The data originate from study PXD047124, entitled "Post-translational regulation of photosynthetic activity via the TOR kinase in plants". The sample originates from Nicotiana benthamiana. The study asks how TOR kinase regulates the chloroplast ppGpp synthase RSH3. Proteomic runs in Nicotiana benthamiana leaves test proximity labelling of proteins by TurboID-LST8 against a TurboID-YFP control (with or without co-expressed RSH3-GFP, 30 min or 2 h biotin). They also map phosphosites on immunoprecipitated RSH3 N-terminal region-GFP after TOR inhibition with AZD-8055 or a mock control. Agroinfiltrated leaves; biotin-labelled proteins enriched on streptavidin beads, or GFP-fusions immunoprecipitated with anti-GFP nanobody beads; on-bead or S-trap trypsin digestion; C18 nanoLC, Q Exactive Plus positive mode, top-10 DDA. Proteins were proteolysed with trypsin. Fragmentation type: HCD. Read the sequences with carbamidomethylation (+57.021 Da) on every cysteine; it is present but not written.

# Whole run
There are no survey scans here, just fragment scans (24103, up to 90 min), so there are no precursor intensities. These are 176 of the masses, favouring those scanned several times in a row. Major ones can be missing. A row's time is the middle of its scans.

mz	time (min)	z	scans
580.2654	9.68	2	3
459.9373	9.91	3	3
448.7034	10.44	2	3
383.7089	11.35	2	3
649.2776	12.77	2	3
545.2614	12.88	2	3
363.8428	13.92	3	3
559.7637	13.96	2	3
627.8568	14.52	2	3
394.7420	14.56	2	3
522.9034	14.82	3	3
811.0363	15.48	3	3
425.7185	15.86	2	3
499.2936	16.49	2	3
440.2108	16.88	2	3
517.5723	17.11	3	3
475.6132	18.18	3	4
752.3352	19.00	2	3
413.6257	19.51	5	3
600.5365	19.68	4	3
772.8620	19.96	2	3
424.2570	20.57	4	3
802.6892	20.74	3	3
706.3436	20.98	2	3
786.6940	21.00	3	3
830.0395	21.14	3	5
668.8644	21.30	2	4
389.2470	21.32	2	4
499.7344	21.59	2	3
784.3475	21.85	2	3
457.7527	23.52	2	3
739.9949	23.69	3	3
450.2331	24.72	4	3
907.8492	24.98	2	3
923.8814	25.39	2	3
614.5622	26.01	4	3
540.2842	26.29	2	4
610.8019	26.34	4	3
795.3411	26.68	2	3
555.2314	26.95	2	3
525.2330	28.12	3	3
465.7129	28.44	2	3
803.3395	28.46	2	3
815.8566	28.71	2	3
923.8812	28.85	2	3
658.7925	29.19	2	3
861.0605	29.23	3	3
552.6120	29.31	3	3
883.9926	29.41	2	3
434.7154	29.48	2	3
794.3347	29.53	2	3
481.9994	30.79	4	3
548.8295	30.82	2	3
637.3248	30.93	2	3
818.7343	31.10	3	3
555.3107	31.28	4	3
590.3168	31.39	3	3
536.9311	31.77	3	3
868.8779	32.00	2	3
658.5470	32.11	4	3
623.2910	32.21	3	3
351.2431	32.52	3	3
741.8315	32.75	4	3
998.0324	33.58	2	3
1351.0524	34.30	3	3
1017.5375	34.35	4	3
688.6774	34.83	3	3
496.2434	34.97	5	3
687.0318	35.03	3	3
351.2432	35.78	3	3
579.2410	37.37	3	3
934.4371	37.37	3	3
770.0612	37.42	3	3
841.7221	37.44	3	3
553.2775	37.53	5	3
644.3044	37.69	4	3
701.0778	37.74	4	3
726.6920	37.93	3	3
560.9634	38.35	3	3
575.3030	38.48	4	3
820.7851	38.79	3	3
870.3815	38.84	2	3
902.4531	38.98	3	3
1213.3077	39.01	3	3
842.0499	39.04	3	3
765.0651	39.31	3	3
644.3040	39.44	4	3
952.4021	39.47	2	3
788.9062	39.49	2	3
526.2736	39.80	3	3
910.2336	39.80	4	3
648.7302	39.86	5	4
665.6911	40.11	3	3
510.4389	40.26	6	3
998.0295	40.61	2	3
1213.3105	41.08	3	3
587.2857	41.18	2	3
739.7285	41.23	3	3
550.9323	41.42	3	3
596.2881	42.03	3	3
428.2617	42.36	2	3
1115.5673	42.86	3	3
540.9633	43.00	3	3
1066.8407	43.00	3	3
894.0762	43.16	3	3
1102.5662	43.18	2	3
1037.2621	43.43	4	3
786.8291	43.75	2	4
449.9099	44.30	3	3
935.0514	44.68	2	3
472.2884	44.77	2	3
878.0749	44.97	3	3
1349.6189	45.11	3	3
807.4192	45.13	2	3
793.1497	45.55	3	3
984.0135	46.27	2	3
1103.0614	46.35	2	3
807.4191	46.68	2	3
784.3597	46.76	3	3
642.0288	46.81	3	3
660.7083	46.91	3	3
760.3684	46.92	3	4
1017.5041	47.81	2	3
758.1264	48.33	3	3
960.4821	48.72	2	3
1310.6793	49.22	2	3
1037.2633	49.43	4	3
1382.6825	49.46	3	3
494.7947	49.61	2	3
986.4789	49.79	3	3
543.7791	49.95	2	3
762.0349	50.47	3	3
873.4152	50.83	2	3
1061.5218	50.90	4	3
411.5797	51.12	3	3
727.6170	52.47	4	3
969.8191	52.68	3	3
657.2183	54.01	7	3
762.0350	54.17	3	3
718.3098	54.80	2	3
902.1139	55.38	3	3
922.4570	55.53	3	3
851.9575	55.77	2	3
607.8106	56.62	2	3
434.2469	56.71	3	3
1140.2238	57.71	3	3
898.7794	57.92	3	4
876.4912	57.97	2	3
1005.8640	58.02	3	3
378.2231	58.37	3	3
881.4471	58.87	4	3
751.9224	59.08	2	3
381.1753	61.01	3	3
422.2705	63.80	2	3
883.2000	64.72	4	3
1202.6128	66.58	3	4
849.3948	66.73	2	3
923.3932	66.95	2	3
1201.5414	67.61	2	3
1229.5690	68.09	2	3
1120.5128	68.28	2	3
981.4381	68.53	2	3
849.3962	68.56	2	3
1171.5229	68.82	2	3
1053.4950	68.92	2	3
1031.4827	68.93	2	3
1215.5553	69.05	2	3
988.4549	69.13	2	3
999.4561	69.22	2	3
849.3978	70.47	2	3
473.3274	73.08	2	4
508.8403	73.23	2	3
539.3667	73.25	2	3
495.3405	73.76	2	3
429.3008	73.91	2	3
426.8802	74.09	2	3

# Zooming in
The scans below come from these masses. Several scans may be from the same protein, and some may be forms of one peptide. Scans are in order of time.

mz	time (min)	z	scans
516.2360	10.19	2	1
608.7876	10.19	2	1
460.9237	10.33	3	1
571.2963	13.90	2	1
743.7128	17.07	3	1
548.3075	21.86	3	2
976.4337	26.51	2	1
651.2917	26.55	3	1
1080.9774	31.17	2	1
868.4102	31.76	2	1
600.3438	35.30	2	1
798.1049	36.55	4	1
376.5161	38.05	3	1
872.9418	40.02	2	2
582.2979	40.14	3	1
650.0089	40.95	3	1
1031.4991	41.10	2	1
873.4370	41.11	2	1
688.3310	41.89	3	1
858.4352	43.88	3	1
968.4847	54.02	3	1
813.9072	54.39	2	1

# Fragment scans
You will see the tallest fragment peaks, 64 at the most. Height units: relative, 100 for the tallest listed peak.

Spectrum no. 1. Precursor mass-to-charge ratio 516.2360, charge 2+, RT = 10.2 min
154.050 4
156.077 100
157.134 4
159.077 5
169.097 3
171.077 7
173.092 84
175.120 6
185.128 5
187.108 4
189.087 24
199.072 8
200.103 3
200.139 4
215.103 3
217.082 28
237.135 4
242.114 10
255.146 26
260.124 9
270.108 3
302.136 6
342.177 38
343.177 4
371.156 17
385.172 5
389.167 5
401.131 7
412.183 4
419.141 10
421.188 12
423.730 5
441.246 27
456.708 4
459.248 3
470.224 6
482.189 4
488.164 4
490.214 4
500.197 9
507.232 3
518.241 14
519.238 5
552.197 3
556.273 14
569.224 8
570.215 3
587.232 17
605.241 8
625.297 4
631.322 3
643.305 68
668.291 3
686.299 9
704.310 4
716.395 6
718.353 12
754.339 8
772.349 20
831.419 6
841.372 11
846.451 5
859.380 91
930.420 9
Annotation:
156.077  y1
255.146  y2
342.177  y3
441.246  y4
556.273  y5
643.305  y6
772.349  y7
859.380  y8
930.420  y9
173.092  b2
260.124  b3
389.167  b4
237.135  y2-H2O
625.297  y6-H2O
754.339  y7-H2O
841.372  y8-H2O
421.188  y8-H2O 2+
456.708  y9-H2O 2+
242.114  b3-H2O
371.156  b4-H2O
507.232  prec-H2O 2+
159.077  int(AS)
169.097  int(VS-H2O)
187.108  int(VS)
189.087  int(SE-CO)
199.072  int(SE-H2O)
215.103  int(DV)
217.082  int(SE)
302.136  int(SDV)
419.141  int(SESD)
Call: TASESDVSVH, 99%
Protein: Glutamate decarboxylase (NtGAD2, O81101, Nicotiana tabacum)

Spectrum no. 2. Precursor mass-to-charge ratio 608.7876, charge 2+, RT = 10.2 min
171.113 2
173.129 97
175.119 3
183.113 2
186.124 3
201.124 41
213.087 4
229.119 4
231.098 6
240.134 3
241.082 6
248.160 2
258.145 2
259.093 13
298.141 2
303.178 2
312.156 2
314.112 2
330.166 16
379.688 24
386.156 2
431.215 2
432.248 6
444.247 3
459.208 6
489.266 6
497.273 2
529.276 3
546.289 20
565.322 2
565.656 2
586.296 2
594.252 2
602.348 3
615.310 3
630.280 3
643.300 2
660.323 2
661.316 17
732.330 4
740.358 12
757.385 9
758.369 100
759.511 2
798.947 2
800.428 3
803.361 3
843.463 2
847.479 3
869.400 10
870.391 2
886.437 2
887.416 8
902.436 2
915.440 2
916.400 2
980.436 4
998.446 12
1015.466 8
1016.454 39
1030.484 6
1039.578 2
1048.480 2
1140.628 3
Annotation:
248.160  y2
432.248  y4
489.266  y5
546.289  y6
661.316  y7
758.369  y8
379.688  y8 2+
887.416  y9
1016.454  y10
201.124  b2
330.166  b3
459.208  b4
643.300  y7-H2O
740.358  y8-H2O
869.400  y9-H2O
870.391  y9-NH3
998.446  y10-H2O
183.113  b2-H2O
312.156  b3-H2O
173.129  a2
431.215  a4
213.087  int(PN[Deamidated])
229.119  int(VE)
231.098  int(EE-CO)
241.082  int(EE-H2O)
259.093  int(EE)
Call: TVEEPN[Deamidated]GGPSTK, 99%
Protein: RNA-binding protein 39 (LOC104224912, A0A1U7W8I2, Nicotiana sylvestris)

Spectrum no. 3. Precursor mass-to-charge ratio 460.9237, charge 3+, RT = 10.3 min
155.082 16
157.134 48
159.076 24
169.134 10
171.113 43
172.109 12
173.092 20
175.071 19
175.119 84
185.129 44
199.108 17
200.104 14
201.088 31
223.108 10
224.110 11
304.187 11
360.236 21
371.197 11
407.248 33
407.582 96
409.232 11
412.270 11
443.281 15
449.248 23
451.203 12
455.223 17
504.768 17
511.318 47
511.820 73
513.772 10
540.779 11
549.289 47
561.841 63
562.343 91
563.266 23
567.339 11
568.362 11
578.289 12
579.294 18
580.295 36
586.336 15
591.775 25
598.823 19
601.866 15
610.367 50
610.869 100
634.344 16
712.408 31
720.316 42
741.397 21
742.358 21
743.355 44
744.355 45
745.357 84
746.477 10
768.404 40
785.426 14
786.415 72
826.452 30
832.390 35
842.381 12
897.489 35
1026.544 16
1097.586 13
Annotation:
412.270  y3
568.362  y5
712.408  y7
826.452  y8
897.489  y9
449.248  y9 2+
1026.544  y10
513.772  y10 2+
1097.586  y11
549.289  y11 2+
598.823  y12 2+
634.344  y13 2+
185.129  b2
504.768  y10-H2O 2+
540.779  y11-NH3 2+
157.134  a2
Call: LAVAEANGSGVHKK, 99%
Protein: Glutamate decarboxylase (NtGAD2, O81101, Nicotiana tabacum)

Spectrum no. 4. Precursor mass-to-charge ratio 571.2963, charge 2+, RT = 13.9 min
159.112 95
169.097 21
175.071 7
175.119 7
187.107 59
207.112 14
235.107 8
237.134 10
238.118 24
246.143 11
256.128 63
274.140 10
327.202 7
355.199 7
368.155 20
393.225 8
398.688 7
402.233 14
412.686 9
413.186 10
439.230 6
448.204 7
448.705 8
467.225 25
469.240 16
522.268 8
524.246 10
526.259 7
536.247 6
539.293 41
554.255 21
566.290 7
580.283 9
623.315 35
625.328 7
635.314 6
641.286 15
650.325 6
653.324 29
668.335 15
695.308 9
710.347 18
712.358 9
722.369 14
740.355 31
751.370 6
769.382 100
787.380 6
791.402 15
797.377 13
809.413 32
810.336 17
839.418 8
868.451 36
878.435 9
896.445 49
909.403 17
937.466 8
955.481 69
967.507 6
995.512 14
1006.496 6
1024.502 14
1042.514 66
Annotation:
246.143  y2
402.233  y4
539.293  y5
668.335  y6
769.382  y7
868.451  y8
955.481  y9
1042.514  y10
187.107  b2
274.140  b3
740.355  b7
839.418  b8
896.445  b9
995.512  b10
522.268  y5-NH3
650.325  y6-H2O
751.370  y7-H2O
937.466  y9-H2O
469.240  y9-H2O 2+
1024.502  y10-H2O
169.097  b2-H2O
256.128  b3-H2O
355.199  b4-H2O
878.435  b9-H2O
159.112  a2
712.358  a7
175.071  int(SS)
237.134  int(HV)
368.155  int(TEH)
393.225  int(HVGV)
467.225  int(VTEH)
Call: VSSVTEHVGVQ, 99%
Protein: RNA-binding protein 39 (LOC104224912, A0A1U7W8I2, Nicotiana sylvestris)

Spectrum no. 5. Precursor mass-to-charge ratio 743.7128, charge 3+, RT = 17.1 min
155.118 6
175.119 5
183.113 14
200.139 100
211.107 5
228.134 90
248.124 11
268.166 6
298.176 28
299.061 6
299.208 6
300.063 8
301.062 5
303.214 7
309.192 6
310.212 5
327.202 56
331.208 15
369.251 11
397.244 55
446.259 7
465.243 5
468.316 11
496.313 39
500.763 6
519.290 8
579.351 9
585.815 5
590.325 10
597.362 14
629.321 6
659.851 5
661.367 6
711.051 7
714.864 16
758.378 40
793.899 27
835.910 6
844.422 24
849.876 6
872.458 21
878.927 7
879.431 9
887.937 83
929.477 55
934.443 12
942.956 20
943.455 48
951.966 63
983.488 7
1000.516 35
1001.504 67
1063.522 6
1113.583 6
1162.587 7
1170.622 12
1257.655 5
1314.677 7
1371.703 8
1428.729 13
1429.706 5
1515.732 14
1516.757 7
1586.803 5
Annotation:
303.214  y2
519.290  y4
590.325  y5
661.367  y6
872.458  y8
929.477  y9
465.243  y9 2+
1000.516  y10
500.763  y10 2+
1170.622  y12
585.815  y12 2+
1257.655  y13
1314.677  y14
1371.703  y15
1428.729  y16
714.864  y16 2+
758.378  y17 2+
793.899  y18 2+
844.422  y19 2+
887.937  y20 2+
951.966  y21 2+
1001.504  y22 2+
228.134  b2
327.202  b3
983.488  y10-NH3
835.910  y19-NH3 2+
878.927  y20-H2O 2+
879.431  y20-NH3 2+
942.956  y21-H2O 2+
943.455  y21-NH3 2+
211.107  b2-NH3
309.192  b3-H2O
200.139  a2
299.208  a3
Call: NLVQSTASGGGSGLAGPNAASERK, 99%
Protein: RNA-binding protein 39 (LOC104224912, A0A1U7W8I2, Nicotiana sylvestris)

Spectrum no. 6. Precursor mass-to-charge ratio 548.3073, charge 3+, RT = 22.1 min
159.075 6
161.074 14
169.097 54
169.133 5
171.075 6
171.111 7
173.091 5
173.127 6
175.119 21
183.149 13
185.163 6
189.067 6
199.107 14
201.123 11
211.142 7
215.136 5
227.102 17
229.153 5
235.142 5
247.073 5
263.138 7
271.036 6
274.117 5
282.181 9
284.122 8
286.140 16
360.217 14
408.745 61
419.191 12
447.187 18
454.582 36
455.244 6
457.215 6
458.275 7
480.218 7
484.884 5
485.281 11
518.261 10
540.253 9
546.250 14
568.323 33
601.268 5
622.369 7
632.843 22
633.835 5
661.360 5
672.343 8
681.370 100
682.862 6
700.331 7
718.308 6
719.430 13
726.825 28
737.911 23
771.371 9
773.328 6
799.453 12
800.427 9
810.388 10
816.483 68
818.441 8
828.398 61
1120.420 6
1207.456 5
Annotation:
175.119  y1
719.430  y6
360.217  y6 2+
816.483  y7
408.745  y7 2+
458.275  y8 2+
568.323  y10 2+
632.843  y11 2+
681.370  y12 2+
454.582  y12 3+
737.911  y13 2+
169.097  b2
282.181  b3
799.453  y7-NH3
183.149  int(PL-CO)
199.107  int(PE-CO)
211.142  int(PL)
227.102  int(PE)
235.142  int(YV-CO)
263.138  int(YV)
284.122  int(PEG)
447.187  int(PEGY)
Call: APLPEGYVPPPPRPR, 99%
Protein: HMG-Y-related protein A (LOC104223683, A0A1U7W8C1, Nicotiana sylvestris)

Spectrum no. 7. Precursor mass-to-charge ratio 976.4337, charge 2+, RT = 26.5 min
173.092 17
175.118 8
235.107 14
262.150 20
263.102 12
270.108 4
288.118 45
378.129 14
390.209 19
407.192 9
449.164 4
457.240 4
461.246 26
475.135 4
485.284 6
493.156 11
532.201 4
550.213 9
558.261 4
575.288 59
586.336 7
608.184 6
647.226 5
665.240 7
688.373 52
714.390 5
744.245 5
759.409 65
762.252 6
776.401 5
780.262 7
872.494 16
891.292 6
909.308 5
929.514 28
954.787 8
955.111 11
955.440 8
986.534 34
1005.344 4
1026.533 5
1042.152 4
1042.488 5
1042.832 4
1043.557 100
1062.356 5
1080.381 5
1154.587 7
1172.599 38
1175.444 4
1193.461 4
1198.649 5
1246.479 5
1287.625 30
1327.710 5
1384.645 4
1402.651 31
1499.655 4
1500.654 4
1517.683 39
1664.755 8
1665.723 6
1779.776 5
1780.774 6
Annotation:
175.118  y1
262.150  y2
390.209  y3
461.246  y4
575.288  y5
688.373  y6
759.409  y7
872.494  y8
929.514  y9
986.534  y10
1043.557  y11
1172.599  y12
1287.625  y13
1402.651  y14
1517.683  y15
1664.755  y16
1779.776  y17
173.092  b2
288.118  b3
550.213  b5
665.240  b6
780.262  b7
909.308  b8
1080.381  b11
1193.461  b12
558.261  y5-NH3
1026.533  y11-NH3
1154.587  y12-H2O
1384.645  y14-H2O
1500.654  y15-NH3
270.108  b3-H2O
532.201  b5-H2O
647.226  b6-H2O
762.252  b7-H2O
891.292  b8-H2O
1005.344  b10-H2O
1062.356  b11-H2O
1175.444  b12-H2O
1246.479  b13-H2O
235.107  int(DF-CO)
263.102  int(DF)
378.129  int(DFD)
449.164  int(ADFD)
493.156  int(DFDD)
1780.774  y17 13C
Call: TADFDDDEGGGLALNAQSR, 99%
Protein: RNA-binding protein 39 (LOC104224912, A0A1U7W8I2, Nicotiana sylvestris)

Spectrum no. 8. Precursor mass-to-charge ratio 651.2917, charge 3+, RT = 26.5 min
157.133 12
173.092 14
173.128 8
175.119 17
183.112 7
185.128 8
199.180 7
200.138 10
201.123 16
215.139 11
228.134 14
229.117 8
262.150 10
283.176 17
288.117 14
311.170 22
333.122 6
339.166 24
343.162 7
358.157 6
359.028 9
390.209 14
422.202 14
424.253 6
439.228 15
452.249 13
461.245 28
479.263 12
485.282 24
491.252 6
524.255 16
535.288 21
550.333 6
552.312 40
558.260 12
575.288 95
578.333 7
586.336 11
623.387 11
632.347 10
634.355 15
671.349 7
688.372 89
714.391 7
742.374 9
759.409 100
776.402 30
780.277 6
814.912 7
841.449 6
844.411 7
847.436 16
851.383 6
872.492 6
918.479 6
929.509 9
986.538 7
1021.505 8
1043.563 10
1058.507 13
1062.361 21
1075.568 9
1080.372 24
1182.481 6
The same neutral mass as scan 7, in a different charge state and at about the same time. Shared peaks include that scan's y4, y5, y6, y7, y8, y9, y10 and y11.
Annotation:
175.119  y1
262.150  y2
390.209  y3
461.245  y4
575.288  y5
688.372  y6
759.409  y7
872.492  y8
929.509  y9
986.538  y10
1043.563  y11
173.092  b2
288.117  b3
1080.372  b11
558.260  y5-NH3
671.349  y6-NH3
1062.361  b11-H2O
157.133  int(LA-CO)
185.128  int(LA)
200.138  int(LN-CO)
228.134  int(LN)
Call: TADFDDDEGGGLALNAQSR, 99%
Protein: RNA-binding protein 39 (LOC104224912, A0A1U7W8I2, Nicotiana sylvestris)

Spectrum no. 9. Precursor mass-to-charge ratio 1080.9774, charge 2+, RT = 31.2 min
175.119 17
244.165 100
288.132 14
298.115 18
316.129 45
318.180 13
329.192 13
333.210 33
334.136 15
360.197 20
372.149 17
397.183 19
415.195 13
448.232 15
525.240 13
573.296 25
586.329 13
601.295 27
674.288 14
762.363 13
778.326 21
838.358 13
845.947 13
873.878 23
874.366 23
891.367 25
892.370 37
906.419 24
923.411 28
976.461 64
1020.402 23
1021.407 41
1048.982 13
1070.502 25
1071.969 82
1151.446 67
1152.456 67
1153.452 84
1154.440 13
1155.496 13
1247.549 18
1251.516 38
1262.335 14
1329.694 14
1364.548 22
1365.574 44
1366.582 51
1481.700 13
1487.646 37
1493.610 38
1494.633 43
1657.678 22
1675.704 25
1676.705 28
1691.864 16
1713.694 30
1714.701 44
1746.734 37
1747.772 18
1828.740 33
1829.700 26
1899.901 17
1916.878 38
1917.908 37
Annotation:
175.119  y1
360.197  y3
891.367  y7
1020.402  y8
1151.446  y9
1713.694  y14
318.180  b3
1366.582  b12-NH3
892.370  b15-NH3 2+
1071.969  prec-NH3 2+
316.129  int(GFE-H2O)
334.136  int(GFE)
372.149  int(QEN)
1021.407  y8 13C
1152.456  y9 13C
1153.452  y9 13C2
1714.701  y14 13C
Call: LGFEGYKN[Deamidated]VMENCQENAR as its M+1 isotope, 60% / LGFEGYKNVMENCQENAR as its M+2 isotope, 25%
Protein: Glutamate decarboxylase (NtGAD2, O81101, Nicotiana tabacum)

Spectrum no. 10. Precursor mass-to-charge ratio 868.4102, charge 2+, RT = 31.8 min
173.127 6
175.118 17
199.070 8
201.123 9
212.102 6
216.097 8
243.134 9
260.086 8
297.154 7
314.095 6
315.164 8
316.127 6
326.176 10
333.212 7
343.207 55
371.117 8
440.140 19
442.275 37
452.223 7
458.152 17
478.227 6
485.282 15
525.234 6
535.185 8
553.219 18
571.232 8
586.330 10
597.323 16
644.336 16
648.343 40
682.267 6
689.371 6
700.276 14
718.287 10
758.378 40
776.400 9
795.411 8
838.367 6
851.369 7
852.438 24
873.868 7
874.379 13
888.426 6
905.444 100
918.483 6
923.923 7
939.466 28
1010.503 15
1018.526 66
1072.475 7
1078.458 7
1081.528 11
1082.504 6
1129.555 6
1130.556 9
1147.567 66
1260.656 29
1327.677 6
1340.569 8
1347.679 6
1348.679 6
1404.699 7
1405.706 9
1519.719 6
Annotation:
175.118  y1
343.207  y3
442.275  y4
644.336  y6
758.378  y7
905.444  y8
1018.526  y9
1147.567  y10
1260.656  y11
1347.679  y12
1404.699  y13
1519.719  y14
718.287  b7
326.176  y3-NH3
888.426  y8-NH3
1129.555  y10-H2O
1130.556  y10-NH3
199.070  b2-H2O
314.095  b3-H2O
371.117  b4-H2O
458.152  b5-H2O
571.232  b6-H2O
700.276  b7-H2O
173.127  int(SL-CO)
201.123  int(SL)
243.134  int(LE)
260.086  int(SDG)
1348.679  y12 13C
1405.706  y13 13C
Call: ESDGSLEIFNSDVPAR, 99%
Protein: Sucrose nonfermenting 4-like protein (AKINbetagamma, A0A7T3ISJ4, Nicotiana benthamiana)

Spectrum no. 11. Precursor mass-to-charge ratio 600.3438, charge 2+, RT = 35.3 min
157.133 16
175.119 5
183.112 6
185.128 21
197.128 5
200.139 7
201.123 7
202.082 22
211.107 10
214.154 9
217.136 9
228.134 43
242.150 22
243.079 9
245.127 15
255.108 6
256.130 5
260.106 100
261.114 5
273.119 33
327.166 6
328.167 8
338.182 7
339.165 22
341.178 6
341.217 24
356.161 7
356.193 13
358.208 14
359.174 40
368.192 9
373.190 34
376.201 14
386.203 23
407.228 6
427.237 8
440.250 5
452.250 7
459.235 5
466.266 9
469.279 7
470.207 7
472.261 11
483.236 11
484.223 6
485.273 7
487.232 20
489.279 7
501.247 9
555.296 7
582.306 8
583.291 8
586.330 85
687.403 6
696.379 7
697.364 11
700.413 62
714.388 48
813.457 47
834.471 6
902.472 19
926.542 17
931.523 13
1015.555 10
Annotation:
700.413  y6
902.472  y8
1015.555  y9
185.128  b2
586.330  y5-NH3
157.133  a2
Call: ALLSDPAFRPL, 45%
Protein: Ascorbate peroxidase (APX, Q42941, Nicotiana tabacum), if the peptide is right

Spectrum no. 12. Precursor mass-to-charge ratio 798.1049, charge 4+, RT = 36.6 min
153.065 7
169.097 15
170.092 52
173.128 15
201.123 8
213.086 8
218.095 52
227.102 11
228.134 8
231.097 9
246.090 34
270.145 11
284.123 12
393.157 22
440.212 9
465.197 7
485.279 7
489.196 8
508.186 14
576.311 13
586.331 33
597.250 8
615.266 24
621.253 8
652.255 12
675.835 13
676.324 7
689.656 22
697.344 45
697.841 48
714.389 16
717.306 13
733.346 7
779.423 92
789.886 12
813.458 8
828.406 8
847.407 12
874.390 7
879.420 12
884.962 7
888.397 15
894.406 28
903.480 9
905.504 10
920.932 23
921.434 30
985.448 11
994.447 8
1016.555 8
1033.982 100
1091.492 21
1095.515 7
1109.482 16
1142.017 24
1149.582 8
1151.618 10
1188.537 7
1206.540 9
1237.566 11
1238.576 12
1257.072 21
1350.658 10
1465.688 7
Annotation:
652.255  y5
879.420  y7
440.212  y7 2+
994.447  y8
1109.482  y9
1237.566  y10
1350.658  y11
675.835  y11 2+
1465.688  y12
733.346  y12 2+
789.886  y13 2+
847.407  y14 2+
920.932  y15 2+
985.448  y16 2+
1033.982  y17 2+
689.656  y17 3+
1091.492  y18 2+
1142.017  y19 2+
1206.540  y20 2+
1257.072  y21 2+
894.406  y23 3+
246.090  b2
393.157  b3
508.186  b4
218.095  a2
169.097  int(PA)
213.086  int(DP)
227.102  int(PE)
231.097  int(TE)
270.145  int(PAT)
284.123  int(DPA)
489.196  int(DPEF)
717.306  int(PEFDLD)
921.434  y15 2+ 13C
1238.576  y10 13C
Call: NMFDPATETDPEFDLDIKDDVKEECSK as its M+1 isotope, 99%
Protein: RNA-binding protein 39 (LOC104224912, A0A1U7W8I2, Nicotiana sylvestris)

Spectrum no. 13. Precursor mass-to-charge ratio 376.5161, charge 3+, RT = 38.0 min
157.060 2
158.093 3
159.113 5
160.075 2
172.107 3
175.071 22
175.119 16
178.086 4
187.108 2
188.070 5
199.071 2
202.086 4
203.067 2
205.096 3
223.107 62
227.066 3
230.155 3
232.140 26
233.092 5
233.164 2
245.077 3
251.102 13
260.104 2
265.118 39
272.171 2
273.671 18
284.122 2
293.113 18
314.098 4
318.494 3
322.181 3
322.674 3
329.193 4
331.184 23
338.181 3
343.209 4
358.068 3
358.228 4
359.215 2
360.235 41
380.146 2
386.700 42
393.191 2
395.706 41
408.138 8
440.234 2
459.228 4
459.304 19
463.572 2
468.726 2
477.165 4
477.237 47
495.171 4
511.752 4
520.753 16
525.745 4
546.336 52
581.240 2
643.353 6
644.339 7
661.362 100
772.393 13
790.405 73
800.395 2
Annotation: nothing assigned
Call: no confident match

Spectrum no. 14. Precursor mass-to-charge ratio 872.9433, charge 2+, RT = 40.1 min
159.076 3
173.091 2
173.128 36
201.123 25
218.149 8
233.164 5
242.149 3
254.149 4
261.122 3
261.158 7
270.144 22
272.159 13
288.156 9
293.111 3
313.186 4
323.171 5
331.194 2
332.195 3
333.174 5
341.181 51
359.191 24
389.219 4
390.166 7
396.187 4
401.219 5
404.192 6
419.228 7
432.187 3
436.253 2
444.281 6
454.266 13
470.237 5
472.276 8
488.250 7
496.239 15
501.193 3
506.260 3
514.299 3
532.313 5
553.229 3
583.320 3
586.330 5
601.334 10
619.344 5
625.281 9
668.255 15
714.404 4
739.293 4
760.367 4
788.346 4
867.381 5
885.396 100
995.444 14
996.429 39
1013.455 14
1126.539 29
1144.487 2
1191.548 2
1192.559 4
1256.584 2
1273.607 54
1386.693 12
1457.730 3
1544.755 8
Annotation:
218.149  y2
333.174  y3
496.239  y4
625.281  y5
788.346  y6
885.396  y7
1013.455  y8
1126.539  y9
1273.607  y10
1386.693  y11
1457.730  y12
1544.755  y13
201.123  b2
288.156  b3
359.191  b4
472.276  b5
619.344  b6
867.381  y7-H2O
995.444  y8-H2O
996.429  y8-NH3
1256.584  y10-NH3
270.144  b3-H2O
341.181  b4-H2O
454.266  b5-H2O
601.334  b6-H2O
173.128  a2
331.194  a4
444.281  a5
159.076  int(SA)
233.164  int(IF-CO)
242.149  int(LQ)
254.149  int(ISA-H2O)
261.122  int(PY)
261.158  int(IF)
272.159  int(ISA)
293.111  int(YE)
332.195  int(AIF)
389.219  int(FLQ)
390.166  int(PYE)
419.228  int(SAIF)
553.229  int(PYEY)
668.255  int(PYEYD)
739.293  int(PYEYDA)
Call: SISAIFLQPYEYDAK, 99%
Protein: RNA-binding protein 39 (LOC104224912, A0A1U7W8I2, Nicotiana sylvestris)

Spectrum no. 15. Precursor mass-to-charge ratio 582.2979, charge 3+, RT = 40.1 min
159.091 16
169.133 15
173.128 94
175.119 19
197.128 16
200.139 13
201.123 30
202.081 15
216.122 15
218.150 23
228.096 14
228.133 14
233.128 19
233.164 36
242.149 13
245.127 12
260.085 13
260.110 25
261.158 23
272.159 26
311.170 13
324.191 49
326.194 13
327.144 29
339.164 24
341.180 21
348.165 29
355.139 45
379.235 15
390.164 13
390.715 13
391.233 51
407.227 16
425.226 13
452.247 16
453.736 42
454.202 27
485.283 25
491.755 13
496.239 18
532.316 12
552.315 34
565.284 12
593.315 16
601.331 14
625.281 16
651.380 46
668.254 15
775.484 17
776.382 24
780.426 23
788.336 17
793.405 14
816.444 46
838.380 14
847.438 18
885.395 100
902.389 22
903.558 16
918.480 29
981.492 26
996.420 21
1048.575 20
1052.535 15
Same neutral mass as scan 14, at another charge and at about the same time. Shared peaks include scan 14's b2, y2, y4, y5 and y7.
Annotation:
218.150  y2
496.239  y4
625.281  y5
885.395  y7
201.123  b2
200.139  y2-H2O
996.420  y8-NH3
341.180  b4-H2O
601.331  b6-H2O
173.128  a2
272.159  int(ISA)
390.164  int(PYE)
668.254  int(PYEYD)
Call: SISAIFLQPYEYDAK, 90%
Protein: RNA-binding protein 39 (LOC104224912, A0A1U7W8I2, Nicotiana sylvestris)

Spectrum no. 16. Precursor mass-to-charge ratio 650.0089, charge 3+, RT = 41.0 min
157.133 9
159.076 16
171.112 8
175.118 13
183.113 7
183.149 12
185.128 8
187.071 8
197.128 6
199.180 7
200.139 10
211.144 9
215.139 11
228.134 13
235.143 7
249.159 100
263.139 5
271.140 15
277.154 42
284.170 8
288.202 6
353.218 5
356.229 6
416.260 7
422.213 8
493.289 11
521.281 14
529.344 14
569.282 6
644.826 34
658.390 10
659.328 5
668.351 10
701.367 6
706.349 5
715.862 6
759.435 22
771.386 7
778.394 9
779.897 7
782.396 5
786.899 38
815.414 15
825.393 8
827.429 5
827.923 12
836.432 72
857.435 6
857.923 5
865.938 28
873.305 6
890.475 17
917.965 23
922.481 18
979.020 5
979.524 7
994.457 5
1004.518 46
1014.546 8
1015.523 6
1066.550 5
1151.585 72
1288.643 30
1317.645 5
Annotation:
175.118  y1
288.202  y2
416.260  y3
529.344  y4
658.390  y5
759.435  y6
890.475  y7
1004.518  y8
1151.585  y9
1288.643  y10
644.826  y10 2+
701.367  y11 2+
786.899  y13 2+
836.432  y14 2+
917.965  y15 2+
277.154  b2
827.429  y14-H2O 2+
827.923  y14-NH3 2+
249.159  a2
200.139  int(NL-CO)
228.134  int(NL)
235.143  int(YV-CO)
263.139  int(YV)
271.140  int(VGN)
422.213  int(GNLH)
Call: LYVGNLHFNMTELQLR, 99%
Protein: RNA-binding protein 39 (LOC104224912, A0A1U7W8I2, Nicotiana sylvestris)

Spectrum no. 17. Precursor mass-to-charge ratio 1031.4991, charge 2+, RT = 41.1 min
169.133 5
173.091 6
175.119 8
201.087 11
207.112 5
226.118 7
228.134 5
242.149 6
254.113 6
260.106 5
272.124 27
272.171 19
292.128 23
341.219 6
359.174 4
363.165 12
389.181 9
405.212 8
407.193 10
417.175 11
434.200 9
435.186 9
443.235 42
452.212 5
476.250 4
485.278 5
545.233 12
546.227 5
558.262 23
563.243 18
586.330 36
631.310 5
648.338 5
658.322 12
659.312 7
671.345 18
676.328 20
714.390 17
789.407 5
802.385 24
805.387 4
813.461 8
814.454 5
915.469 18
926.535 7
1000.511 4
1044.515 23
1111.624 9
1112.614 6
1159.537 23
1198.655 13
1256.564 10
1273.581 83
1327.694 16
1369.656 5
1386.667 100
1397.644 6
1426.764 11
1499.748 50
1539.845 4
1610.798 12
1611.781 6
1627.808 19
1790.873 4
Annotation:
175.119  y1
272.171  y2
443.235  y4
558.262  y5
671.345  y6
802.385  y7
915.469  y8
1044.515  y9
1159.537  y10
1273.581  y11
1386.667  y12
1499.748  y13
1627.808  y14
1790.873  y15
201.087  b2
272.124  b3
435.186  b4
563.243  b5
676.328  b6
789.407  b7
1256.564  y11-NH3
254.113  b3-H2O
417.175  b4-H2O
545.233  b5-H2O
658.322  b6-H2O
173.091  a2
407.193  a4
648.338  a6
228.134  int(IN)
242.149  int(QI)
292.128  int(YQ)
341.219  int(IIN)
363.165  int(AYQ)
405.212  int(YQI)
434.200  int(AAYQ)
476.250  int(AYQI)
Call: EAAYQIINDELMLDGNPR, 99%
Protein: Glutamate decarboxylase (NtGAD2, O81101, Nicotiana tabacum)

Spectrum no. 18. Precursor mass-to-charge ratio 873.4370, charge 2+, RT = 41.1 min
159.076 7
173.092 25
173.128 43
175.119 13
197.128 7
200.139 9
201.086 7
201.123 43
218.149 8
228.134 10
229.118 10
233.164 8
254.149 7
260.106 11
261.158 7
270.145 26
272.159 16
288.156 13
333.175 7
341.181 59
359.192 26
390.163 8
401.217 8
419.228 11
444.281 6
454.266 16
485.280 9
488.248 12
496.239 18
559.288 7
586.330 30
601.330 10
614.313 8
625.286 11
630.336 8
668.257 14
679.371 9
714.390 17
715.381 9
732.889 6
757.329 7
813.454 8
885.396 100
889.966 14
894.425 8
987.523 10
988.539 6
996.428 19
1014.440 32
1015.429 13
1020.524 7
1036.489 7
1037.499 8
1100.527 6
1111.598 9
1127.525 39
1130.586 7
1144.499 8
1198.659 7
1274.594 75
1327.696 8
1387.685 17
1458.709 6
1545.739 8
Against scan 14, this peptide measures about 0.99 Da heavier. Recurring here: scan 14's b2, b3, b4, y2, y3, y4, y5 and y7. Shifted by that mass: that scan's y8 to 1014.440, y9 to 1127.525, y10 to 1274.594, y11 to 1387.685, y12 to 1458.709.
Annotation:
218.149  y2
333.175  y3
496.239  y4
625.286  y5
885.396  y7
1014.440  y8
1127.525  y9
1274.594  y10
1387.685  y11
1458.709  y12
1545.739  y13
201.123  b2
288.156  b3
359.192  b4
200.139  y2-H2O
996.428  y8-H2O
270.145  b3-H2O
341.181  b4-H2O
454.266  b5-H2O
601.330  b6-H2O
173.128  a2
159.076  int(SA)
233.164  int(IF-CO)
254.149  int(ISA-H2O)
261.158  int(IF)
272.159  int(ISA)
390.163  int(Q[Deamidated]PY)
419.228  int(SAIF)
668.257  int(PYEYD)
Call: SISAIFLQ[Deamidated]PYEYDAK, 99%
Protein: RNA-binding protein 39 (LOC104224912, A0A1U7W8I2, Nicotiana sylvestris)

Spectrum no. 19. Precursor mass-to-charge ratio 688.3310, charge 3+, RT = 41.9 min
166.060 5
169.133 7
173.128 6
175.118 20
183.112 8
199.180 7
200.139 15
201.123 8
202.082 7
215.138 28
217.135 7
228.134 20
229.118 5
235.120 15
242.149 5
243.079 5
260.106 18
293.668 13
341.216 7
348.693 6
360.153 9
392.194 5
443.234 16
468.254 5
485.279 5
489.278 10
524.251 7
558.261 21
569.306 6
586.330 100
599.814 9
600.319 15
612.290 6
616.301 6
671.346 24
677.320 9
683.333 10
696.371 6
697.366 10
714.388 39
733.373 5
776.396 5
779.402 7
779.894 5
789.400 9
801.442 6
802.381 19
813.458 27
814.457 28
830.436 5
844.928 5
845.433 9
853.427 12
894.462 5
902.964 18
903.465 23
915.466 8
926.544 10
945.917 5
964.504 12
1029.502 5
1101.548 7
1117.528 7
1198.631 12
Against scan 17, this peptide measures about 0.99 Da heavier. Recurring here: scan 17's y1, y4, y5, y6, y7 and y8. Shifted by that mass: scan 17's b6 to 677.320.
Annotation:
175.118  y1
443.234  y4
558.261  y5
671.346  y6
802.381  y7
915.466  y8
677.320  b6
Call: EAAYQ[Deamidated]IINDELMLDGNPR, 60% / EAAYQIIN[Deamidated]DELMLDGNPR, 15% / EAAYQIINDELMLDGNPR as its M+1 isotope, 10%
Protein: Glutamate decarboxylase (NtGAD2, O81101, Nicotiana tabacum)

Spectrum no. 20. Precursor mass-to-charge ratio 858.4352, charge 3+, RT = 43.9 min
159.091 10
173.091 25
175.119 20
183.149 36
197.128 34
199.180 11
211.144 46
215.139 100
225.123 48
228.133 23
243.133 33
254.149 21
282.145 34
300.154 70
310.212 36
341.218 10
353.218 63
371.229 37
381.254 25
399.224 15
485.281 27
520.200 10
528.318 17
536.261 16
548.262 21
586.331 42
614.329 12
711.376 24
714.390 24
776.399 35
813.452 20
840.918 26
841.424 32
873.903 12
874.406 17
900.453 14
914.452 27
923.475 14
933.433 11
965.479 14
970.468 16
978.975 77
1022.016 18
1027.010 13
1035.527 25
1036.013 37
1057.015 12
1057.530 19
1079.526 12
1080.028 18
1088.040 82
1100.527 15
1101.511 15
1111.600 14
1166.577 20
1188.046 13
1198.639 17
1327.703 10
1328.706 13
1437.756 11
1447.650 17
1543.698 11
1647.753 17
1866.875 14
Annotation:
1447.650  y12
1647.753  y14
933.433  y16 2+
1088.040  y19 2+
243.133  b2
300.154  b3
399.224  b4
1543.698  y13-NH3
1079.526  y19-NH3 2+
225.123  b2-H2O
282.145  b3-H2O
215.139  a2
371.229  a4
254.149  int(GVP)
310.212  int(VPL)
520.200  int(NEFE)
528.318  int(PLVAF)
1080.028  y19-NH3 2+ 13C
Call: EIGVPLVAFSLKDNSQHNEFEIS, 90%
Protein: Glutamate decarboxylase (NtGAD2, O81101, Nicotiana tabacum)

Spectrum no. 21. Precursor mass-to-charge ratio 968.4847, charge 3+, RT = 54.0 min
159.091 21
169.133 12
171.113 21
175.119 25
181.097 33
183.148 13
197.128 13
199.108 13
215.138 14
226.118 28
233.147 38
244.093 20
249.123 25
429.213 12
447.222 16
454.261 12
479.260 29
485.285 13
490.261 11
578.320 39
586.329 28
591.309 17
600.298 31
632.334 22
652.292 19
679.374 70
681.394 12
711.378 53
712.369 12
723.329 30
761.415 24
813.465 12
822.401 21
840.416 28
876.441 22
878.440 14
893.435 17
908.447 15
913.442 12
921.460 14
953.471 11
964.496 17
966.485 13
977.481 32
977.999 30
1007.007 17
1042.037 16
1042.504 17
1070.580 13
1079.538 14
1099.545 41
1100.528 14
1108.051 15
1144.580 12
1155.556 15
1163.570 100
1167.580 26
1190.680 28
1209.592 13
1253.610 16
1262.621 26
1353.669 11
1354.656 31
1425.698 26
Annotation:
233.147  y2
578.320  y5
600.298  b5
1167.580  b10
921.460  b15 2+
977.999  b16 2+
1042.037  b18 2+
1099.545  b19 2+
1163.570  b20 2+
1262.621  b22 2+
215.138  y2-H2O
226.118  b2-NH3
1253.610  b22-H2O 2+
244.093  int(GAD)
447.222  int(PTFT)
Call: NKEDLPDELIFHINYLGADQPTFTL, 90%
Protein: Glutamate decarboxylase (NtGAD2, O81101, Nicotiana tabacum)

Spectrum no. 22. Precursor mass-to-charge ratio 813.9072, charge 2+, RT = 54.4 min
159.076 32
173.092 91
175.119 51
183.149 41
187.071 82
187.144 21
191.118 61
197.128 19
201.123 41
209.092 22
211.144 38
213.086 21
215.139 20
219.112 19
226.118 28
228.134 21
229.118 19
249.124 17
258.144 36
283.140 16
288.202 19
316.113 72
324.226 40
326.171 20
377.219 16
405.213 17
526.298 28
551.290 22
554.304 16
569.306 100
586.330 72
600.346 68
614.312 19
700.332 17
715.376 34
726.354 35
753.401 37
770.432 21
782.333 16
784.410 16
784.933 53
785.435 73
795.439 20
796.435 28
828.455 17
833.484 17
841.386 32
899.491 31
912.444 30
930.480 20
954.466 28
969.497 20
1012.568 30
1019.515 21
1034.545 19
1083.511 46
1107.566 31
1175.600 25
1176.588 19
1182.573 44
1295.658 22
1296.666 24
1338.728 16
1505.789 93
Annotation: nothing assigned
Call: none found

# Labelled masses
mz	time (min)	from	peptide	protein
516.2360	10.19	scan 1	TASESDVSVH	NtGAD2
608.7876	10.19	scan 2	TVEEPN[Deamidated]GGPSTK	RNA-binding protein 39 (A0A1U7W8I2)
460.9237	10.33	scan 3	LAVAEANGSGVHKK	NtGAD2
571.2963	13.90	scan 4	VSSVTEHVGVQ	RNA-binding protein 39 (A0A1U7W8I2)
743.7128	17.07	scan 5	NLVQSTASGGGSGLAGPNAASERK	RNA-binding protein 39 (A0A1U7W8I2)
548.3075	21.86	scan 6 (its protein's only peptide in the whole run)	APLPEGYVPPPPRPR	HMG-Y-related protein A (A0A1U7W8C1) (rests on one peptide)
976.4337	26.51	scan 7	TADFDDDEGGGLALNAQSR	RNA-binding protein 39 (A0A1U7W8I2)
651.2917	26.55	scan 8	TADFDDDEGGGLALNAQSR	RNA-binding protein 39 (A0A1U7W8I2)
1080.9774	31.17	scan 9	LGFEGYKN[Deamidated]VMENCQENAR as its M+1 isotope (uncertain)	NtGAD2
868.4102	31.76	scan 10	ESDGSLEIFNSDVPAR	AKINbetagamma
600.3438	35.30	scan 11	ALLSDPAFRPL (only a guess)	APX, if the peptide is right
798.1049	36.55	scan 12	NMFDPATETDPEFDLDIKDDVKEECSK as its M+1 isotope	RNA-binding protein 39 (A0A1U7W8I2)
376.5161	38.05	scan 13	no label	-
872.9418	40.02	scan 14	SISAIFLQPYEYDAK	RNA-binding protein 39 (A0A1U7W8I2)
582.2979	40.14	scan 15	SISAIFLQPYEYDAK	RNA-binding protein 39 (A0A1U7W8I2)
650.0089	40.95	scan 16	LYVGNLHFNMTELQLR	RNA-binding protein 39 (A0A1U7W8I2)
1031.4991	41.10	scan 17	EAAYQIINDELMLDGNPR	NtGAD2
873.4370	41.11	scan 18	SISAIFLQ[Deamidated]PYEYDAK	RNA-binding protein 39 (A0A1U7W8I2)
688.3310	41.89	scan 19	EAAYQ[Deamidated]IINDELMLDGNPR (modification uncertain)	NtGAD2
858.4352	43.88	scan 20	EIGVPLVAFSLKDNSQHNEFEIS	NtGAD2
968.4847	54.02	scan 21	NKEDLPDELIFHINYLGADQPTFTL	NtGAD2
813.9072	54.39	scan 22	no label	-

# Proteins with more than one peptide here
- Scans 1, 3, 9, 17, 19, 20 and 21: 6 peptides of Glutamate decarboxylase (NtGAD2, O81101, Nicotiana tabacum). These scans cover residues 6-15, 40-57, 292-316, 335-352, 370-392 and 455-468 of its 496 residues.
- Scans 2, 4, 5, 7, 8, 12, 14, 15, 16 and 18: 7 peptides of RNA-binding protein 39 (LOC104224912, A0A1U7W8I2, Nicotiana sylvestris). These scans cover residues 12-23, 294-333, 389-399, 405-423, 494-520 and 563-577 of its 582 residues.